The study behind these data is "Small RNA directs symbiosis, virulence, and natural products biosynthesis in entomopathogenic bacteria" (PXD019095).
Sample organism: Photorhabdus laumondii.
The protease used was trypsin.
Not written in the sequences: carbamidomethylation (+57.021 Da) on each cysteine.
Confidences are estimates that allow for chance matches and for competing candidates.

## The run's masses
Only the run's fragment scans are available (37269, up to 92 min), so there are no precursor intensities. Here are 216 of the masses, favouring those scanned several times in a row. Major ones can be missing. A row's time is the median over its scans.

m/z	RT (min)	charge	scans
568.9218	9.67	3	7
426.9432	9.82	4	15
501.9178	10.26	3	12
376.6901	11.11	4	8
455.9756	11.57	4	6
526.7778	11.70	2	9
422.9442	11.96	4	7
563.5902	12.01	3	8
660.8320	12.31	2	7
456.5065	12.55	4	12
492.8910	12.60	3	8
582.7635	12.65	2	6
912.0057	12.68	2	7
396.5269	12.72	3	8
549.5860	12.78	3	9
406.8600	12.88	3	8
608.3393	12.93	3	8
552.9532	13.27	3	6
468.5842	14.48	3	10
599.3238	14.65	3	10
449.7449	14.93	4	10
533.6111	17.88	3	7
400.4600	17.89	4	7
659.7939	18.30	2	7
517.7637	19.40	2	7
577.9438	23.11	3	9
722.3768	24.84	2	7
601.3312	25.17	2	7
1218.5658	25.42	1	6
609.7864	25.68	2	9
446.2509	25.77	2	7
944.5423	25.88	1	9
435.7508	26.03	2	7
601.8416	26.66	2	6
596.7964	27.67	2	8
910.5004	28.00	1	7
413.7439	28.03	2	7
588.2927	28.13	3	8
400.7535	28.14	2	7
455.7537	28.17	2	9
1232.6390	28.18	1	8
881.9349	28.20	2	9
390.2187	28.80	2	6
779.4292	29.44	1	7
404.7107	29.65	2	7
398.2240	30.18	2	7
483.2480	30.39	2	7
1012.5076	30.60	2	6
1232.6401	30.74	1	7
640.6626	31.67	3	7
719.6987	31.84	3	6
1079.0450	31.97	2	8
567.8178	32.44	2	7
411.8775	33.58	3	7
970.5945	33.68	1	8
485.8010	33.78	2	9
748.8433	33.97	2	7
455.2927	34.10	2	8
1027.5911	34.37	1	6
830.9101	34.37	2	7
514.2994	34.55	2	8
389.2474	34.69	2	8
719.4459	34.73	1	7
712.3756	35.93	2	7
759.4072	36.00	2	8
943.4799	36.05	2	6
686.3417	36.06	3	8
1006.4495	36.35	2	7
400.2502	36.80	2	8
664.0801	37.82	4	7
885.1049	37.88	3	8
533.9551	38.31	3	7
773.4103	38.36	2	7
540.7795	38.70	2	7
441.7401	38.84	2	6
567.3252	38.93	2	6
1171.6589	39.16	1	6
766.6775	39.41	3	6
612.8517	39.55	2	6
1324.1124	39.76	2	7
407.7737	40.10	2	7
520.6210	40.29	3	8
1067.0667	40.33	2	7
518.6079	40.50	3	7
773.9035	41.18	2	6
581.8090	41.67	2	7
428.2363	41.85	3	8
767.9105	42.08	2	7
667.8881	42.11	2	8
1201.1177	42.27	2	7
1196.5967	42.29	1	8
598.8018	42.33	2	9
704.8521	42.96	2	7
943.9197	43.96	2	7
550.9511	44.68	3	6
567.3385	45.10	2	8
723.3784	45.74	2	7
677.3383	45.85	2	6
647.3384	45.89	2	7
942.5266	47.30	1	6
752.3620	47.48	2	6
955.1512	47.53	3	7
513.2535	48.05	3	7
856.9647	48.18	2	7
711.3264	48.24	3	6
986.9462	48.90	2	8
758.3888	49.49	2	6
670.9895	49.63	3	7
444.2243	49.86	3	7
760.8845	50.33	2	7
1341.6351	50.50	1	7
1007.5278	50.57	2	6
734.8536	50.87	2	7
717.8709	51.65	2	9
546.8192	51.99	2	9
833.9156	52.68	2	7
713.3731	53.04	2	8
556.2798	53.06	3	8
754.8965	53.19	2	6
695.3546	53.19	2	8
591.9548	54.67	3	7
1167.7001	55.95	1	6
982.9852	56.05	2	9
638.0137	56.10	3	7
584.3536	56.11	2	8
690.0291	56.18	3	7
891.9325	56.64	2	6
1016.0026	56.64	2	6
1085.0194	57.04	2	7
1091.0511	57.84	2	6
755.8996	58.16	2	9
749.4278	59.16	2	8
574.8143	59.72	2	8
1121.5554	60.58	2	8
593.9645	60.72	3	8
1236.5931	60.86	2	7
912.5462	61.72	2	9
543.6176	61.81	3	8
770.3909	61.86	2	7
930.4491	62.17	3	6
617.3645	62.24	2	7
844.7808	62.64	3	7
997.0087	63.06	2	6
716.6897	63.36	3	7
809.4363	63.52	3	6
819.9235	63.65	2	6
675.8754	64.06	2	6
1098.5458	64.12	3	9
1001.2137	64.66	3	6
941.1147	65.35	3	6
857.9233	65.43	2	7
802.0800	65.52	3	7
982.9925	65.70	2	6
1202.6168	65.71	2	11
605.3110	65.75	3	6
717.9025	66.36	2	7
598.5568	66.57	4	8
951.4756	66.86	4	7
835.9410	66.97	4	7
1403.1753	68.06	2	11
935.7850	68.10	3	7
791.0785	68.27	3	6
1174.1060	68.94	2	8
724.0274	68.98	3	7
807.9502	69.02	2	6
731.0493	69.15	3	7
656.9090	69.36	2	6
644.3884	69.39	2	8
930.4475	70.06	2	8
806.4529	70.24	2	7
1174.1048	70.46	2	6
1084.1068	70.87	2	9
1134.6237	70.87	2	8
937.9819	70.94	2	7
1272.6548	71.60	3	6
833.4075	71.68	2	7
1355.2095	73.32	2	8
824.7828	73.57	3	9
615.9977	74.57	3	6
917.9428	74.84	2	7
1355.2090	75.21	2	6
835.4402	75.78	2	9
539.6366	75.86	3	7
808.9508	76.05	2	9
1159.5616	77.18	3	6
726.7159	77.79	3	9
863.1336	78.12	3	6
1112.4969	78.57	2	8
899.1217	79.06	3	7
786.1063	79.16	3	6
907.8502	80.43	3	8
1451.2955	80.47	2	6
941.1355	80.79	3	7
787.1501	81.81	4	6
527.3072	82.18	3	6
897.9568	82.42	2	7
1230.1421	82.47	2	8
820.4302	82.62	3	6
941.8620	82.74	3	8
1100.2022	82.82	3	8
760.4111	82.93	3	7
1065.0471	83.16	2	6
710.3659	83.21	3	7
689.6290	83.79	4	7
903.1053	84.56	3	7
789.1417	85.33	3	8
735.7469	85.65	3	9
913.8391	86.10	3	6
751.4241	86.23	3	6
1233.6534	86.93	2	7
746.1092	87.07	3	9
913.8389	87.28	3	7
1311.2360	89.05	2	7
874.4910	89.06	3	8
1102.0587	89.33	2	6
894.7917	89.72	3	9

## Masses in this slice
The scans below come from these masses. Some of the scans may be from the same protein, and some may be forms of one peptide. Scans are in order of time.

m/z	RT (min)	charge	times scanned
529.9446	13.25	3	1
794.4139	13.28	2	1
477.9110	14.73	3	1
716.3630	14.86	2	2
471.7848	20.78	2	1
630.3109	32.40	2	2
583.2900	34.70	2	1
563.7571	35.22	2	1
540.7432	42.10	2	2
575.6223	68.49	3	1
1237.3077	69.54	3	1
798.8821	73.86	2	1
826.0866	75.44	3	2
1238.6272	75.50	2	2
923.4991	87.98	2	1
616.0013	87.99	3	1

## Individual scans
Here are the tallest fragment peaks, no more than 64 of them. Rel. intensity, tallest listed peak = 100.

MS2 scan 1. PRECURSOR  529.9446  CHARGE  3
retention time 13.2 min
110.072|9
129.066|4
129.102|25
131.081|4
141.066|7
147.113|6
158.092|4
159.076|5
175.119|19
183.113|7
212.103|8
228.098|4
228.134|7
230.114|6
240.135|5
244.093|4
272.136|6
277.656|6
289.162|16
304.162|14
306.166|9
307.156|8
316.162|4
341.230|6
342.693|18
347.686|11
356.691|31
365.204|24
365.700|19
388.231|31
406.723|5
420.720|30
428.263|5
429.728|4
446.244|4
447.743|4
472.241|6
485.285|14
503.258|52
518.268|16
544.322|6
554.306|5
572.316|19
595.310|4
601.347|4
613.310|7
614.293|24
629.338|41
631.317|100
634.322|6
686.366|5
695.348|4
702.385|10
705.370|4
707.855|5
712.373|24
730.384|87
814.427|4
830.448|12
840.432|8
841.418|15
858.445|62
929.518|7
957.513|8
Best candidate: RIASGSGTQVQDVNR
Estimated probability: 99%
Protein: Signal recognition particle protein (ffh, A0A6L9JQY5)
Annotated peaks:
* 131.08 = AS-CO internal
* 141.07 = AS-H2O internal
* 158.09 = y1-NH3
* 159.08 = AS internal
* 175.12 = y1
* 212.10 = TQ-H2O internal
* 228.13 = QV internal
* 230.11 = TQ internal
* 244.09 = QD internal
* 272.14 = y2-NH3
* 277.66 = b6-H2O^2
* 289.16 = y2
* 306.17 = b7-H2O^2
* 307.16 = y5-H2O^2
* 316.16 = y5^2
* 341.23 = b3
* 356.69 = b8-H2O^2
* 365.70 = b8^2
* 388.23 = y3
* 420.72 = b9-H2O^2
* 428.26 = b4
* 429.73 = b9^2
* 485.29 = b5
* 503.26 = y4
* 544.32 = a6
* 554.31 = b6-H2O
* 572.32 = b6
* 601.35 = a7
* 613.31 = y5-H2O
* 614.29 = y5-NH3
* 629.34 = b7
* 631.32 = y5
* 702.39 = a8
* 707.86 = y14-NH3^2
* 712.37 = b8-H2O
* 730.38 = b8
* 830.45 = a9
* 840.43 = b9-H2O
* 841.42 = b9-NH3
* 858.45 = b9
* 929.52 = a10
* 957.51 = b10

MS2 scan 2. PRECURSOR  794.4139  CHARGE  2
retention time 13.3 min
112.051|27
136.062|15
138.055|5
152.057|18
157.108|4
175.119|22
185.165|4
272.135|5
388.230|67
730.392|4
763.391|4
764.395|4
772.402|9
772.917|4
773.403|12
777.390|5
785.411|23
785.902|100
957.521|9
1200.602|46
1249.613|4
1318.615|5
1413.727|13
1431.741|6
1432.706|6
Same neutral mass as scan 1, at another charge and at about the same time. The peaks in common include scan 1's b8, b10, y1 and y3.
Best candidate: RIASGSGTQVQDVNR
Estimated probability: 90%
Protein: Signal recognition particle protein (ffh, A0A6L9JQY5)
Annotated peaks:
* 157.11 = y1-H2O
* 175.12 = y1
* 272.14 = y2-NH3
* 388.23 = y3
* 730.39 = b8
* 785.41 = parent-H2O^2
* 785.90 = parent-NH3^2
* 957.52 = b10
* 1200.60 = b12
* 1318.62 = y13
* 1413.73 = b14
* 1431.74 = y14

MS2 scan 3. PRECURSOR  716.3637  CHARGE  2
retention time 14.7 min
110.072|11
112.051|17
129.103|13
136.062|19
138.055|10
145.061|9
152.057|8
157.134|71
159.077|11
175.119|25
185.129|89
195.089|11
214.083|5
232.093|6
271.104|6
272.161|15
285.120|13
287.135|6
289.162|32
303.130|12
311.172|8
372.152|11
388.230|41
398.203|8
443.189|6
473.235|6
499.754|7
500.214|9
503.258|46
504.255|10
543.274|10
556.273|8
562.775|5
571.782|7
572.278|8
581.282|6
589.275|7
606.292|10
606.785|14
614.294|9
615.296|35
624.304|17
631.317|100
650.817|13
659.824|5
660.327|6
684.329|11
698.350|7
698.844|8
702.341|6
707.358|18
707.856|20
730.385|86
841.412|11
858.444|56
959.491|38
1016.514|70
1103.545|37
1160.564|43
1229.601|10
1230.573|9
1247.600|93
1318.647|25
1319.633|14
Relative to scan 1, the neutral mass is about 156.10 Da lighter. Shared peaks include scan 1's y1, y2, y3, y4 and y5. Moved by the same mass: scan 1's b3 to 185.13 (b2 here), b4 to 272.16 (b3 here), b7 to 473.24 (b6 here), b9 to 702.34 (b8 here).
Best candidate: IASGSGTQVQDVNR
Estimated probability: 99%
Protein: Signal recognition particle protein (ffh, A0A6L9JQY5)
Annotated peaks:
* 145.06 = SG internal
* 157.13 = a2
* 159.08 = AS internal
* 175.12 = y1
* 185.13 = b2
* 214.08 = SGS-H2O internal
* 232.09 = SGS internal
* 272.16 = b3
* 287.14 = GTQ internal
* 289.16 = y2
* 303.13 = ASGS internal
* 311.17 = b4-H2O
* 388.23 = y3
* 398.20 = b5-H2O
* 473.24 = b6
* 499.75 = y9-H2O^2
* 503.26 = y4
* 504.26 = y4+i
* 543.27 = y10-H2O^2
* 556.27 = b7-H2O
* 571.78 = y11-H2O^2
* 572.28 = y11-NH3^2
* 614.29 = y5-NH3
* 615.30 = y12-H2O^2
* 624.30 = y12^2
* 631.32 = y5
* 650.82 = y13-H2O^2
* 659.82 = y13^2
* 660.33 = y13^2+i
* 684.33 = b8-H2O
* 702.34 = b8
* 707.36 = parent-H2O^2
* 707.86 = parent-NH3^2
* 730.39 = y6
* 841.41 = y7-NH3
* 858.44 = y7
* 959.49 = y8
* 1016.51 = y9
* 1103.55 = y10
* 1160.56 = y11
* 1230.57 = y12-NH3
* 1247.60 = y12
* 1318.65 = y13
* 1319.63 = y13+i

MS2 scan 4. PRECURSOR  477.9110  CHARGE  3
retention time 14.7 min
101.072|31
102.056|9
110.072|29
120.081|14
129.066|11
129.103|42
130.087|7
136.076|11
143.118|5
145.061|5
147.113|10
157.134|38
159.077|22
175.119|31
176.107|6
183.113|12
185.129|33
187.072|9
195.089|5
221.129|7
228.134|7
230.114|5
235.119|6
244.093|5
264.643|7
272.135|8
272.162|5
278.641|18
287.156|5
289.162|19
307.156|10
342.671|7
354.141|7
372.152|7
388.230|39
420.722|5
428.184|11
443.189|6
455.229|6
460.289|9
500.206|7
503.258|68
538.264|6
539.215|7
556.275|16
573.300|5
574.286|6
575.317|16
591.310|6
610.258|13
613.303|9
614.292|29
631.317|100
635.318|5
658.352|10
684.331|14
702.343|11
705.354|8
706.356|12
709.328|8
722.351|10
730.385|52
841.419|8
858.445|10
The same neutral mass as scan 3, in a different charge state and at about the same time. Recurring here: scan 3's b8, y1, y2, y3, y4, y5, y6 and y7.
Best candidate: IASGSGTQVQDVNR
Estimated probability: 99%
Protein: Signal recognition particle protein (ffh, A0A6L9JQY5)
Annotated peaks:
* 101.07 = imm. Q
* 145.06 = SG internal
* 157.13 = a2
* 159.08 = AS internal
* 175.12 = y1
* 185.13 = b2
* 228.13 = QV internal
* 230.11 = TQ internal
* 244.09 = QD internal
* 272.14 = y2-NH3
* 272.16 = b3
* 289.16 = y2
* 307.16 = y5-H2O^2
* 388.23 = y3
* 420.72 = y7-H2O^2
* 455.23 = b6-H2O
* 503.26 = y4
* 556.28 = b7-H2O
* 574.29 = b7
* 613.30 = y5-H2O
* 614.29 = y5-NH3
* 631.32 = y5
* 684.33 = b8-H2O
* 702.34 = b8
* 730.39 = y6
* 841.42 = y7-NH3
* 858.45 = y7

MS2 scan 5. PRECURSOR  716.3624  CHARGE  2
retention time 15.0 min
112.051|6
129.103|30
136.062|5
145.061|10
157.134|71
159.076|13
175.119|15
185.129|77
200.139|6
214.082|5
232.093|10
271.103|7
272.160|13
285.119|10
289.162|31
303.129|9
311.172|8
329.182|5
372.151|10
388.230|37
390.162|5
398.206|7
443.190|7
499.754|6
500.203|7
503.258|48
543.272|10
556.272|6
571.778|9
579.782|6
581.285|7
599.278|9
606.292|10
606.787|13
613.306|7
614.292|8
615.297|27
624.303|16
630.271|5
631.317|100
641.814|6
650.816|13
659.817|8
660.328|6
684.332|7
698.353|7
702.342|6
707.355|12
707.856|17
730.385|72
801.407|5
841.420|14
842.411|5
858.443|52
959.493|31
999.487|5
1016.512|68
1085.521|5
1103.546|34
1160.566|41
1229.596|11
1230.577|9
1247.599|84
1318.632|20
Same neutral mass as scan 4, in a different charge state and at about the same time. Recurring here: that scan's b8, y1, y2, y3, y4, y5, y6 and y7.
Best candidate: IASGSGTQVQDVNR
Estimated probability: 99%
Protein: Signal recognition particle protein (ffh, A0A6L9JQY5)
Annotated peaks:
* 145.06 = SG internal
* 157.13 = a2
* 159.08 = AS internal
* 175.12 = y1
* 185.13 = b2
* 214.08 = SGS-H2O internal
* 232.09 = SGS internal
* 272.16 = b3
* 289.16 = y2
* 303.13 = ASGS internal
* 311.17 = b4-H2O
* 329.18 = b4
* 388.23 = y3
* 398.21 = b5-H2O
* 499.75 = y9-H2O^2
* 503.26 = y4
* 543.27 = y10-H2O^2
* 556.27 = b7-H2O
* 571.78 = y11-H2O^2
* 613.31 = y5-H2O
* 614.29 = y5-NH3
* 615.30 = y12-H2O^2
* 624.30 = y12^2
* 631.32 = y5
* 650.82 = y13-H2O^2
* 659.82 = y13^2
* 660.33 = y13^2+i
* 684.33 = b8-H2O
* 702.34 = b8
* 707.36 = parent-H2O^2
* 707.86 = parent-NH3^2
* 730.39 = y6
* 801.41 = b9
* 841.42 = y7-NH3
* 842.41 = y7-NH3+i
* 858.44 = y7
* 959.49 = y8
* 999.49 = y9-NH3
* 1016.51 = y9
* 1103.55 = y10
* 1160.57 = y11
* 1229.60 = y12-H2O
* 1230.58 = y12-NH3
* 1247.60 = y12
* 1318.63 = y13

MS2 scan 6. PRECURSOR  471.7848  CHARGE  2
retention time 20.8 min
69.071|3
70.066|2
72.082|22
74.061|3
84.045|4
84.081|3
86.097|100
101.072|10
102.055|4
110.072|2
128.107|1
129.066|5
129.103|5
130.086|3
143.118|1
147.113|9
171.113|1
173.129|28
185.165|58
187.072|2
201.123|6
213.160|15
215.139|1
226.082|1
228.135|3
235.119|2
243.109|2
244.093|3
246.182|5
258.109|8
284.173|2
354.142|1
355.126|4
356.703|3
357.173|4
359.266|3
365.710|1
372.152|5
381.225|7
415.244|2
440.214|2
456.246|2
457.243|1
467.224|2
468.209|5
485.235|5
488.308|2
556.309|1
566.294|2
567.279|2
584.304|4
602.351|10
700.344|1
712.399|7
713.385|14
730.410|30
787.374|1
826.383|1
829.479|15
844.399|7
Best candidate: IVQNELVK
Estimated probability: 99%
Protein: Signal recognition particle protein (ffh, A0A6L9JQY5)
Annotated peaks:
* 72.08 = imm. V
* 84.05 = imm. E-H2O
* 84.08 = imm. K-NH3
* 86.10 = imm. L/I
* 101.07 = imm. Q
* 102.06 = imm. E
* 129.10 = y1-H2O
* 130.09 = y1-NH3
* 147.11 = y1
* 185.17 = a2
* 213.16 = b2
* 226.08 = NE-H2O internal
* 228.14 = VQ internal
* 243.11 = QN internal
* 244.09 = NE internal
* 246.18 = y2
* 354.14 = QNE-H2O internal
* 356.70 = y6-H2O^2
* 357.17 = NEL internal
* 359.27 = y3
* 365.71 = y6^2
* 372.15 = QNE internal
* 415.24 = y7^2
* 456.25 = NELV internal
* 485.24 = QNEL internal
* 488.31 = y4
* 556.31 = a5
* 566.29 = b5-H2O
* 567.28 = b5-NH3
* 584.30 = b5
* 602.35 = y5
* 712.40 = y6-H2O
* 713.39 = y6-NH3
* 730.41 = y6
* 829.48 = y7
Likely co-fragmented peptide: TVAGEIGSSTMPHK, charge 3, m/z 472.24; its peaks: b2 201.12, y2 284.17, y3 381.23, y6 700.34, y7 787.37, y8 844.40

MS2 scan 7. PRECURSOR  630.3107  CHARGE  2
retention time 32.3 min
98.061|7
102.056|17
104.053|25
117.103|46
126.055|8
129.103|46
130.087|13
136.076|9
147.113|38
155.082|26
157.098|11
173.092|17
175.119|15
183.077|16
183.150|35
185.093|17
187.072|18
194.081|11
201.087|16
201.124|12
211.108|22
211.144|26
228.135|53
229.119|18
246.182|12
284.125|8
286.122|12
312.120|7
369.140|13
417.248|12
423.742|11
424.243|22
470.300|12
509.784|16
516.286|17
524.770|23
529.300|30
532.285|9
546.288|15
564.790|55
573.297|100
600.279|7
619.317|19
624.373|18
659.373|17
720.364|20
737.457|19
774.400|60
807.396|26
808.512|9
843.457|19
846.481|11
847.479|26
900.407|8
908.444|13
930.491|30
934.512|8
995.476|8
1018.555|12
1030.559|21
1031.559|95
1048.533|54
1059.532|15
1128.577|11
Best candidate: MPGMSQVPDAVK
Estimated probability: 98%
Protein: Signal recognition particle protein (ffh, A0A6L9JQY5)
Annotated peaks:
* 104.05 = imm. M
* 129.10 = y1-H2O
* 130.09 = y1-NH3
* 147.11 = y1
* 246.18 = y2
* 284.13 = PDA internal
* 286.12 = b3
* 529.30 = y5
* 564.79 = y11^2
* 600.28 = PGMSQV internal
* 843.46 = y8
* 1128.58 = y11
Likely co-fragmented peptide: KVEIPGLASSTSTSNSVGR, charge 3, m/z 630.67; its peaks: y1 175.12, b4 470.30, y5 532.29, y6 619.32, b6 624.37, y7 720.36, b7 737.46, y8 807.40, y9 908.44, y10 995.48

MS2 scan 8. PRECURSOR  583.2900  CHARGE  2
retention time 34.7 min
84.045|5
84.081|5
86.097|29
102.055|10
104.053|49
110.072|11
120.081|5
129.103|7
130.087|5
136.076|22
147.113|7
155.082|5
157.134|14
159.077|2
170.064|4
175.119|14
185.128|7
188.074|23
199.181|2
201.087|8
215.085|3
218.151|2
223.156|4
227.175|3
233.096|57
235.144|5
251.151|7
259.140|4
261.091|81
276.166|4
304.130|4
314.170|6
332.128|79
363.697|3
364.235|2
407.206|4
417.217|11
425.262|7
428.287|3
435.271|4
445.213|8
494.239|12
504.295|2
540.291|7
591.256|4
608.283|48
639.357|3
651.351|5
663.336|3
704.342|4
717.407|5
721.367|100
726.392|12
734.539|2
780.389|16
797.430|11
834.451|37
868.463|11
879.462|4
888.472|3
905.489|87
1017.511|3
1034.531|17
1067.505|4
Best candidate: MEAIINSMTR
Estimated probability: 99%
Protein: Signal recognition particle protein (ffh, A0A6L9JQY5)
Annotated peaks:
* 84.05 = imm. E-H2O
* 86.10 = imm. L/I
* 102.06 = imm. E
* 104.05 = imm. M
* 157.13 = AI-CO internal
* 175.12 = y1
* 185.13 = AI internal
* 199.18 = II-CO internal
* 201.09 = EA internal
* 227.18 = II internal
* 233.10 = a2
* 259.14 = y2-NH3
* 261.09 = b2
* 276.17 = y2
* 304.13 = a3
* 314.17 = EAI internal
* 332.13 = b3
* 407.21 = y3
* 417.22 = a4
* 445.21 = b4
* 494.24 = y4
* 591.26 = y5-NH3
* 608.28 = y5
* 704.34 = y6-NH3
* 721.37 = y6
* 834.45 = y7
* 905.49 = y8
* 1017.51 = y9-NH3
* 1034.53 = y9
Likely co-fragmented peptide: HLIASEEVAASVDHIR, charge 3, m/z 582.98; its peaks: b2 251.15, b3 364.24, y3 425.26, b4 435.27, y4 540.29, y5 639.36, b6 651.35, y6 726.39, b7 780.39, y7 797.43, y8 868.46, b8 879.46

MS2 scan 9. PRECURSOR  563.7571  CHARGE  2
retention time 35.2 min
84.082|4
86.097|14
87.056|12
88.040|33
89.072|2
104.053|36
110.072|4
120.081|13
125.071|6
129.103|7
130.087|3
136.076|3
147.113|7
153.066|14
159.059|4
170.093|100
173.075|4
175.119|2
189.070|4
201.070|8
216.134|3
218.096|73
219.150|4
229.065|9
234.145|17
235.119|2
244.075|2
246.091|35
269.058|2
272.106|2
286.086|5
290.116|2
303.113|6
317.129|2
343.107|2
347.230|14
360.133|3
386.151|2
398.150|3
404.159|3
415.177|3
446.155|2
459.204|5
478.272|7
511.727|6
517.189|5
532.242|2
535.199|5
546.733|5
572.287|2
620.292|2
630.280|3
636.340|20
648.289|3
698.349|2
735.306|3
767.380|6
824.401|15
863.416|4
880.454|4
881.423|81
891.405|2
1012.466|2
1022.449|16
Best candidate: NMGGMASMLSK
Estimated probability: 99%
Protein: Signal recognition particle protein (ffh, A0A6L9JQY5)
Annotated peaks:
* 84.08 = imm. K-NH3
* 86.10 = imm. L/I
* 87.06 = a1
* 104.05 = imm. M
* 129.10 = y1-H2O
* 130.09 = y1-NH3
* 147.11 = y1
* 189.07 = MG internal
* 216.13 = y2-H2O
* 218.10 = a2
* 229.07 = b2-NH3
* 234.15 = y2
* 246.09 = b2
* 272.11 = MAS-H2O internal
* 286.09 = b3-NH3
* 290.12 = MAS internal
* 303.11 = b3
* 317.13 = GGMA internal
* 343.11 = b4-NH3
* 347.23 = y3
* 360.13 = b4
* 478.27 = y4
* 636.34 = y6
* 767.38 = y7
* 824.40 = y8
* 863.42 = y9-H2O
* 881.42 = y9
* 1012.47 = y10

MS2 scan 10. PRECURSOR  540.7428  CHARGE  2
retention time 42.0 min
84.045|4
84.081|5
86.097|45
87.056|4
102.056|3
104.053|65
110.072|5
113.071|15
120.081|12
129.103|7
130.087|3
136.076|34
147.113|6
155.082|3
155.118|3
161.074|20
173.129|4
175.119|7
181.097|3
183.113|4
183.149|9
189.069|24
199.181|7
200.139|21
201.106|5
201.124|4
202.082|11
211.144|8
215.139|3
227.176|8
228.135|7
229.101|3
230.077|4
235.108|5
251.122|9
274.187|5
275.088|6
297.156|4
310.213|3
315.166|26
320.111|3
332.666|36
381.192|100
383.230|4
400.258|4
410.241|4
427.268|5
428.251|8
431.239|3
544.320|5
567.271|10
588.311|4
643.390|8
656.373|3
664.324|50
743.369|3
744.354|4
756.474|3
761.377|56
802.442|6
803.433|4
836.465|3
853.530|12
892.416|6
Best candidate: GMMPPGFMGR
Estimated probability: 99%
Protein: Signal recognition particle protein (ffh, A0A6L9JQY5)
Annotated peaks:
* 104.05 = imm. M
* 120.08 = imm. F
* 155.08 = PG internal
* 161.07 = a2
* 175.12 = y1
* 189.07 = b2
* 201.11 = MP-CO internal
* 229.10 = MP internal
* 320.11 = b3
* 332.67 = y6^2
* 381.19 = y7^2
* 567.27 = y5
* 664.32 = y6
* 744.35 = y7-NH3
* 761.38 = y7
* 892.42 = y8

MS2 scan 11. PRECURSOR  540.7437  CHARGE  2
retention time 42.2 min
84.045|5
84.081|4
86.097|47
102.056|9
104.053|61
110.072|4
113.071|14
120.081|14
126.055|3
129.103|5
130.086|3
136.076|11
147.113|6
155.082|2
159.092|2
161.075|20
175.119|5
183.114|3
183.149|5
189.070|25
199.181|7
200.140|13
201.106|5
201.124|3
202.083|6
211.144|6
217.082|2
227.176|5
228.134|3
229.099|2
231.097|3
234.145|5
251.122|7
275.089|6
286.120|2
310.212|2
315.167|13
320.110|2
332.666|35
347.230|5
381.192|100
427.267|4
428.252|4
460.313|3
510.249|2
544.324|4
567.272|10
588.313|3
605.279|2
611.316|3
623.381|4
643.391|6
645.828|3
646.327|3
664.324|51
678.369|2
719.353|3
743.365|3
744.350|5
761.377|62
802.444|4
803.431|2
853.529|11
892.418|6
Same precursor as scan 10 and at about the same time. Recurring here: scan 10's b3, y1, y5, y6, y6^2, y7, y7^2 and y8.
Best candidate: GMMPPGFMGR
Estimated probability: 99%
Protein: Signal recognition particle protein (ffh, A0A6L9JQY5)
Annotated peaks:
* 104.05 = imm. M
* 120.08 = imm. F
* 155.08 = PG internal
* 161.08 = a2
* 175.12 = y1
* 189.07 = b2
* 201.11 = MP-CO internal
* 229.10 = MP internal
* 320.11 = b3
* 332.67 = y6^2
* 381.19 = y7^2
* 510.25 = y4
* 567.27 = y5
* 664.32 = y6
* 744.35 = y7-NH3
* 761.38 = y7
* 892.42 = y8

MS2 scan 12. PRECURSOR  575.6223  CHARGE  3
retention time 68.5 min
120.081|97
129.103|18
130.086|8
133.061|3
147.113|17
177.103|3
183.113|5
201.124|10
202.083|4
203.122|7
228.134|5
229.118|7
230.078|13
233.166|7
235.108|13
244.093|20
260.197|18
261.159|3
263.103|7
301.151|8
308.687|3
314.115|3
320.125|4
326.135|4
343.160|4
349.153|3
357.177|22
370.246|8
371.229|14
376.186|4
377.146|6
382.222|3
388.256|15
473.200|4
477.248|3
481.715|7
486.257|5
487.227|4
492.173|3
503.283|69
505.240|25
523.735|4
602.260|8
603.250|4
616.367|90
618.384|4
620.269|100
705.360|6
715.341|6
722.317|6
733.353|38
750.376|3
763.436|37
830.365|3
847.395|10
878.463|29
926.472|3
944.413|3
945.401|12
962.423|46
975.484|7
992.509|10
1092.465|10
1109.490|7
Best candidate: KGDGFDLNDFLDQLK
Estimated probability: 99%
Protein: Signal recognition particle protein (ffh, A0A6L9JQY5)
Annotated peaks:
* 120.08 = imm. F
* 129.10 = y1-H2O
* 130.09 = y1-NH3
* 147.11 = y1
* 201.12 = DL-CO internal
* 202.08 = ND-CO internal
* 228.13 = LN internal
* 229.12 = DL internal
* 230.08 = ND internal
* 233.17 = FL-CO internal
* 235.11 = FD-CO internal
* 244.09 = DQ internal
* 260.20 = y2
* 261.16 = FL internal
* 263.10 = FD internal
* 301.15 = b3
* 308.69 = y5^2
* 320.13 = DGF internal
* 343.16 = DLN internal
* 357.18 = LDQ internal
* 370.25 = y3-H2O
* 371.23 = y3-NH3
* 376.19 = FDL internal
* 377.15 = NDF internal
* 382.22 = y6^2
* 388.26 = y3
* 473.20 = b9-NH3^2
* 477.25 = a5
* 481.72 = b9^2
* 486.26 = y4-NH3
* 487.23 = b5-H2O
* 503.28 = y4
* 505.24 = b5
* 602.26 = b6-H2O
* 616.37 = y5
* 620.27 = b6
* 705.36 = a7
* 715.34 = b7-H2O
* 733.35 = b7
* 763.44 = y6
* 830.37 = b8-NH3
* 847.40 = b8
* 878.46 = y7
* 944.41 = b9-H2O
* 945.40 = b9-NH3
* 962.42 = b9
* 975.48 = y8-NH3
* 992.51 = y8
* 1092.47 = b10-NH3
* 1109.49 = b10

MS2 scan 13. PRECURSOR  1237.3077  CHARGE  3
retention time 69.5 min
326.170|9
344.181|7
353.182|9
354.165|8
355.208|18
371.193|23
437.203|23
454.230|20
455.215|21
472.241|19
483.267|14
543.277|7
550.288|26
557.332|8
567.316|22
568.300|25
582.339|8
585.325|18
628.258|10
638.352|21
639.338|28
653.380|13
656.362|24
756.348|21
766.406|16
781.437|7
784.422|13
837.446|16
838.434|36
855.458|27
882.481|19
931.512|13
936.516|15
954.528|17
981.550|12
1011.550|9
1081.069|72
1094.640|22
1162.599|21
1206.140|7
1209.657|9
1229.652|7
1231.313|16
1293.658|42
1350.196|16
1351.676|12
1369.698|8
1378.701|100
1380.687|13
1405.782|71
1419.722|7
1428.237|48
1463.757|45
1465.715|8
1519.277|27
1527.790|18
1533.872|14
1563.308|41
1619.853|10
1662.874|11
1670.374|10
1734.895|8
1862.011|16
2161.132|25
Best candidate: QLETLAQAVGIDFYPSDAQEKPVDIVTQAVQHAK
Estimated probability: 99%
Protein: Signal recognition particle protein (ffh, A0A6L9JQY5)
Annotated peaks:
* 326.17 = LET-H2O internal
* 344.18 = LET internal
* 353.18 = b3-H2O
* 354.17 = b3-NH3
* 355.21 = y3
* 371.19 = b3
* 454.23 = b4-H2O
* 455.22 = b4-NH3
* 472.24 = b4
* 483.27 = y4
* 557.33 = a5
* 567.32 = b5-H2O
* 568.30 = b5-NH3
* 582.34 = y5
* 585.33 = b5
* 628.26 = PSDAQE internal
* 638.35 = b6-H2O
* 639.34 = b6-NH3
* 653.38 = y6
* 656.36 = b6
* 766.41 = b7-H2O
* 781.44 = y7
* 784.42 = b7
* 837.45 = b8-H2O
* 838.43 = b8-NH3
* 855.46 = b8
* 882.48 = y8
* 931.51 = y17^2
* 936.52 = b9-H2O
* 954.53 = b9
* 981.55 = y9
* 1011.55 = b10
* 1081.07 = y20^2
* 1094.64 = y10
* 1162.60 = y21^2
* 1209.66 = y11
* 1231.31 = parent-H2O^3
* 1293.66 = y23^2
* 1350.20 = y24^2
* 1369.70 = b13-NH3
* 1378.70 = y25^2
* 1405.78 = y13
* 1419.72 = y26-NH3^2
* 1428.24 = y26^2
* 1463.76 = y27^2
* 1519.28 = y28-NH3^2
* 1527.79 = y28^2
* 1533.87 = y14
* 1563.31 = y29^2
* 1619.85 = y30^2
* 1670.37 = y31^2
* 1734.90 = y32^2
* 1862.01 = y17
* 2161.13 = y20

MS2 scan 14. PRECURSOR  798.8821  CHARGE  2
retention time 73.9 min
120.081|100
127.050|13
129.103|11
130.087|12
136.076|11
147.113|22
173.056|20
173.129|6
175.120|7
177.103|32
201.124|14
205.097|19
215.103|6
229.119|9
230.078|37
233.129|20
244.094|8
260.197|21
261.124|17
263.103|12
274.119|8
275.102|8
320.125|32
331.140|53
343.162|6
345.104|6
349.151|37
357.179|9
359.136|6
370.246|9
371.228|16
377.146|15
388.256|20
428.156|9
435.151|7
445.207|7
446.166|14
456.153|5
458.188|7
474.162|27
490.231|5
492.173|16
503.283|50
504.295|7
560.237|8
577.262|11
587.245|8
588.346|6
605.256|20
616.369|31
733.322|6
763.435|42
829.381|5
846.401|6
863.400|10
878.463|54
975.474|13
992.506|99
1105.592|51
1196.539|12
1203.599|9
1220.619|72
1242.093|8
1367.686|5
Compared with scan 12, the neutral mass is about 128.10 Da lighter. Shared peaks include scan 12's y1, y2, y3, y4, y5, y6, y7 and y8. Shifted by that mass: that scan's b3 to 173.06 (b2 here), b5 to 377.15 (b4 here), b6 to 492.17 (b5 here), b7 to 605.26 (b6 here).
Best candidate: GDGFDLNDFLDQLK
Estimated probability: 99%
Protein: Signal recognition particle protein (ffh, A0A6L9JQY5)
Annotated peaks:
* 120.08 = imm. F
* 129.10 = y1-H2O
* 130.09 = y1-NH3
* 147.11 = y1
* 173.06 = b2
* 177.10 = GF-CO internal
* 201.12 = DL-CO internal
* 205.10 = GF internal
* 229.12 = DL internal
* 230.08 = b3
* 244.09 = DQ internal
* 260.20 = y2
* 263.10 = FD internal
* 320.13 = DGF internal
* 343.16 = DLN internal
* 349.15 = a4
* 357.18 = LDQ internal
* 359.14 = b4-H2O
* 370.25 = y3-H2O
* 371.23 = y3-NH3
* 377.15 = b4
* 388.26 = y3
* 435.15 = DGFD internal
* 458.19 = DLND internal
* 474.16 = b5-H2O
* 490.23 = FDLN internal
* 492.17 = b5
* 503.28 = y4
* 504.30 = y4+i
* 577.26 = a6
* 587.25 = b6-H2O
* 605.26 = b6
* 616.37 = y5
* 763.44 = y6
* 878.46 = y7
* 975.47 = y8-NH3
* 992.51 = y8
* 1105.59 = y9
* 1203.60 = y10-NH3
* 1220.62 = y10
* 1367.69 = y11

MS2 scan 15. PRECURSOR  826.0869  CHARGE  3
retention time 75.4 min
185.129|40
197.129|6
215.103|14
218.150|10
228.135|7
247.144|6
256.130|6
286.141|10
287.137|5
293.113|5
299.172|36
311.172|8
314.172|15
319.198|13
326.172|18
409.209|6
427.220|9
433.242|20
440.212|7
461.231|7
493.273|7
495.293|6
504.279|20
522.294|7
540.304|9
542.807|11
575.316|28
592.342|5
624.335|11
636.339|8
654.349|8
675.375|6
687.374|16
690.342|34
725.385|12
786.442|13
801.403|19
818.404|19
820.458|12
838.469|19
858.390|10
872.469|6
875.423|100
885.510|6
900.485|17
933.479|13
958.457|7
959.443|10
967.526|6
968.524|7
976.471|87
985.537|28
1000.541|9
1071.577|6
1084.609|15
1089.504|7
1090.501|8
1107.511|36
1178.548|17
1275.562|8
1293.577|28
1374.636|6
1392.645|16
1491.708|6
Best candidate: AINPVETLFVVDAMTGQDAANTAK
Estimated probability: 99%
Protein: Signal recognition particle protein (ffh, A0A6L9JQY5)
Annotated peaks:
* 185.13 = b2
* 197.13 = PV internal
* 215.10 = VD internal
* 218.15 = y2
* 228.14 = IN internal
* 247.14 = FV internal
* 286.14 = VDA internal
* 287.14 = TGQ internal
* 299.17 = b3
* 311.17 = NPV internal
* 314.17 = VVD internal
* 319.20 = y3
* 326.17 = PVE internal
* 427.22 = PVET internal
* 433.24 = y4
* 440.21 = NPVE internal
* 495.29 = b5
* 504.28 = y5
* 540.30 = PVETL internal
* 575.32 = y6
* 624.34 = b6
* 687.37 = PVETLF internal
* 690.34 = y7
* 725.39 = b7
* 818.40 = y8
* 820.46 = b8-H2O
* 838.47 = b8
* 858.39 = y9-NH3
* 875.42 = y9
* 958.46 = y10-H2O
* 959.44 = y10-NH3
* 967.53 = b9-H2O
* 968.52 = b9-H2O+i
* 976.47 = y10
* 985.54 = b9
* 1084.61 = b10
* 1107.51 = y11
* 1178.55 = y12
* 1275.56 = y13-H2O
* 1293.58 = y13
* 1374.64 = y14-H2O
* 1392.65 = y14
* 1491.71 = y15

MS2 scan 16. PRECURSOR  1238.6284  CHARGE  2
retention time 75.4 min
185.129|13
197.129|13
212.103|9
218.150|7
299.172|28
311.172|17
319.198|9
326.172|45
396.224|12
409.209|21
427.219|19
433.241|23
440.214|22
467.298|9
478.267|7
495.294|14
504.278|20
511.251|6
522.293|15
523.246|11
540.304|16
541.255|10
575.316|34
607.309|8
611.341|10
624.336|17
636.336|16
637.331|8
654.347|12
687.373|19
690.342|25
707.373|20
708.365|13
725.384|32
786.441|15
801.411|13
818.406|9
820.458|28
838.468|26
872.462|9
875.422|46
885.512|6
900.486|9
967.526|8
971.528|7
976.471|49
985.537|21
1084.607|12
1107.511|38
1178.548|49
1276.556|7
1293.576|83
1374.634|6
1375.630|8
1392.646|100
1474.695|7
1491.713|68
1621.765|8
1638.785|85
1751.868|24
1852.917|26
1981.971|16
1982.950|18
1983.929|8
Same neutral mass as scan 15, in a different charge state and at about the same time. Shared peaks include scan 15's y8, y9, y10, y11, y12, y13, y14 and y15.
Best candidate: AINPVETLFVVDAMTGQDAANTAK
Estimated probability: 99%
Protein: Signal recognition particle protein (ffh, A0A6L9JQY5)
Annotated peaks:
* 185.13 = b2
* 197.13 = PV internal
* 212.10 = NP internal
* 218.15 = y2
* 299.17 = b3
* 311.17 = NPV internal
* 319.20 = y3
* 326.17 = PVE internal
* 396.22 = b4
* 427.22 = PVET internal
* 433.24 = y4
* 440.21 = NPVE internal
* 467.30 = a5
* 478.27 = b5-NH3
* 495.29 = b5
* 504.28 = y5
* 540.30 = PVETL internal
* 575.32 = y6
* 607.31 = b6-NH3
* 624.34 = b6
* 687.37 = PVETLF internal
* 690.34 = y7
* 707.37 = b7-H2O
* 708.37 = b7-H2O+i
* 725.38 = b7
* 818.41 = y8
* 820.46 = b8-H2O
* 838.47 = b8
* 875.42 = y9
* 967.53 = b9-H2O
* 976.47 = y10
* 985.54 = b9
* 1084.61 = b10
* 1107.51 = y11
* 1178.55 = y12
* 1276.56 = y13-NH3
* 1293.58 = y13
* 1374.63 = y14-H2O
* 1375.63 = y14-NH3
* 1392.65 = y14
* 1474.70 = y15-NH3
* 1491.71 = y15
* 1621.77 = y16-NH3
* 1638.79 = y16
* 1751.87 = y17
* 1852.92 = y18
* 1981.97 = y19
* 1982.95 = y19+i
* 1983.93 = y19+2i

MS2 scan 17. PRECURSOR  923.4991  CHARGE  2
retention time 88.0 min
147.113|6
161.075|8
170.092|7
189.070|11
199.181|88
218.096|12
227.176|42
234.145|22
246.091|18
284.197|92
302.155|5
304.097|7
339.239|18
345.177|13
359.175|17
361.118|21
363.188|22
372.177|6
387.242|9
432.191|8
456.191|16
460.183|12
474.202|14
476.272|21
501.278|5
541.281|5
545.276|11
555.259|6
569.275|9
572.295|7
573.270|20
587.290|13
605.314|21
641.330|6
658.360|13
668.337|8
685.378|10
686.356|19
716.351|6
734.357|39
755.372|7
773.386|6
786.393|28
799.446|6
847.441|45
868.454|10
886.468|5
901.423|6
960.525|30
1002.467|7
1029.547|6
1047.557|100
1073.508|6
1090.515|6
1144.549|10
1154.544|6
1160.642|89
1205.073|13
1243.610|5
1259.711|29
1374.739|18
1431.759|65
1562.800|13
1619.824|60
Best candidate: ILGMGDVLSLIEEIESK
Estimated probability: 99%
Protein: Signal recognition particle protein (ffh, A0A6L9JQY5)
Annotated peaks:
* 147.11 = y1
* 161.08 = GM-CO internal
* 189.07 = GM internal
* 199.18 = a2
* 227.18 = b2
* 234.15 = y2
* 246.09 = GMG internal
* 284.20 = b3
* 302.16 = LGM internal
* 304.10 = MGD internal
* 345.18 = y3-H2O
* 359.18 = LGMG internal
* 361.12 = GMGD internal
* 363.19 = y3
* 372.18 = IEE internal
* 476.27 = y4
* 569.28 = b6-H2O
* 587.29 = b6
* 605.31 = y5
* 658.36 = a7
* 686.36 = b7
* 716.35 = y6-H2O
* 734.36 = y6
* 773.39 = y14-NH3^2
* 799.45 = b8
* 847.44 = y7
* 868.45 = b9-H2O
* 886.47 = b9
* 960.53 = y8
* 1029.55 = y9-H2O
* 1047.56 = y9
* 1160.64 = y10
* 1259.71 = y11
* 1374.74 = y12
* 1431.76 = y13
* 1562.80 = y14
* 1619.82 = y15

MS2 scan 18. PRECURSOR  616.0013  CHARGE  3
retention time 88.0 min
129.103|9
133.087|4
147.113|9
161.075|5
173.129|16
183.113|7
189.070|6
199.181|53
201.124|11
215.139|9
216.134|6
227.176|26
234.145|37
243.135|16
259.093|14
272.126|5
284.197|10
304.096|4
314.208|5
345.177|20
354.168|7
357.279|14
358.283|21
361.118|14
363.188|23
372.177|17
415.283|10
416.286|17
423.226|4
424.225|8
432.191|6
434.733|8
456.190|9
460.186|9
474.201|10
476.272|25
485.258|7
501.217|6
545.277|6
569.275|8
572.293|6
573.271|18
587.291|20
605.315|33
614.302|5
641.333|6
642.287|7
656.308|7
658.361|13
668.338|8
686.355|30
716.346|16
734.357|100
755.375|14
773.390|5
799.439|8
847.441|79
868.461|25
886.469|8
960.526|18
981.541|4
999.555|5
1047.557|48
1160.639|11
The same neutral mass as scan 17, at another charge and at about the same time. Recurring here: scan 17's y3, y4, y5, y6, y7, y8, y9 and y10.
Best candidate: ILGMGDVLSLIEEIESK
Estimated probability: 99%
Protein: Signal recognition particle protein (ffh, A0A6L9JQY5)
Annotated peaks:
* 129.10 = y1-H2O
* 147.11 = y1
* 161.08 = GM-CO internal
* 173.13 = LS-CO internal
* 183.11 = LS-H2O internal
* 189.07 = GM internal
* 199.18 = a2
* 201.12 = LS internal
* 215.14 = IE-CO internal
* 216.13 = y2-H2O
* 227.18 = b2
* 234.15 = y2
* 243.14 = IE internal
* 259.09 = EE internal
* 272.13 = GDV internal
* 284.20 = b3
* 304.10 = MGD internal
* 314.21 = LSL internal
* 345.18 = y3-H2O
* 354.17 = IEE-H2O internal
* 361.12 = GMGD internal
* 363.19 = y3
* 372.18 = IEE internal
* 424.23 = y7^2
* 476.27 = y4
* 485.26 = LIEE internal
* 501.22 = EEIE internal
* 569.28 = b6-H2O
* 587.29 = b6
* 605.32 = y5
* 658.36 = a7
* 668.34 = b7-H2O
* 686.36 = b7
* 716.35 = y6-H2O
* 734.36 = y6
* 773.39 = y14-NH3^2
* 799.44 = b8
* 847.44 = y7
* 868.46 = b9-H2O
* 886.47 = b9
* 960.53 = y8
* 981.54 = b10-H2O
* 999.56 = b10
* 1047.56 = y9
* 1160.64 = y10

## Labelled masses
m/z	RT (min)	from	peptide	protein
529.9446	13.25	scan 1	RIASGSGTQVQDVNR	ffh
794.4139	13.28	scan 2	RIASGSGTQVQDVNR	ffh
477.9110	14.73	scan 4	IASGSGTQVQDVNR	ffh
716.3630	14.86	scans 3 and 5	IASGSGTQVQDVNR	ffh
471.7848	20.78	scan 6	IVQNELVK	ffh
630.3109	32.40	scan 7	MPGMSQVPDAVK	ffh
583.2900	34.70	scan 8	MEAIINSMTR	ffh
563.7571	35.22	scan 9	NMGGMASMLSK	ffh
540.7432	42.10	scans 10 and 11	GMMPPGFMGR	ffh
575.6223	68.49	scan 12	KGDGFDLNDFLDQLK	ffh
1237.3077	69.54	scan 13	QLETLAQAVGIDFYPSDAQEKPVDIVTQAVQHAK	ffh
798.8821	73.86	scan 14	GDGFDLNDFLDQLK	ffh
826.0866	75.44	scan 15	AINPVETLFVVDAMTGQDAANTAK	ffh
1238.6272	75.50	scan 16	AINPVETLFVVDAMTGQDAANTAK	ffh
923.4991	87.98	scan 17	ILGMGDVLSLIEEIESK	ffh
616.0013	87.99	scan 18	ILGMGDVLSLIEEIESK	ffh

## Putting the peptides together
- Scans 1, 2, 3, 4, 5, 6, 7, 8, 9, 10, 11, 12, 13, 14, 15, 16, 17 and 18: 12 peptides of Signal recognition particle protein (ffh, A0A6L9JQY5). These scans cover residues 77-84, 147-180, 211-234, 294-310, 325-339, 343-365, 376-385, 401-415 and 444-453 of its 453 residues.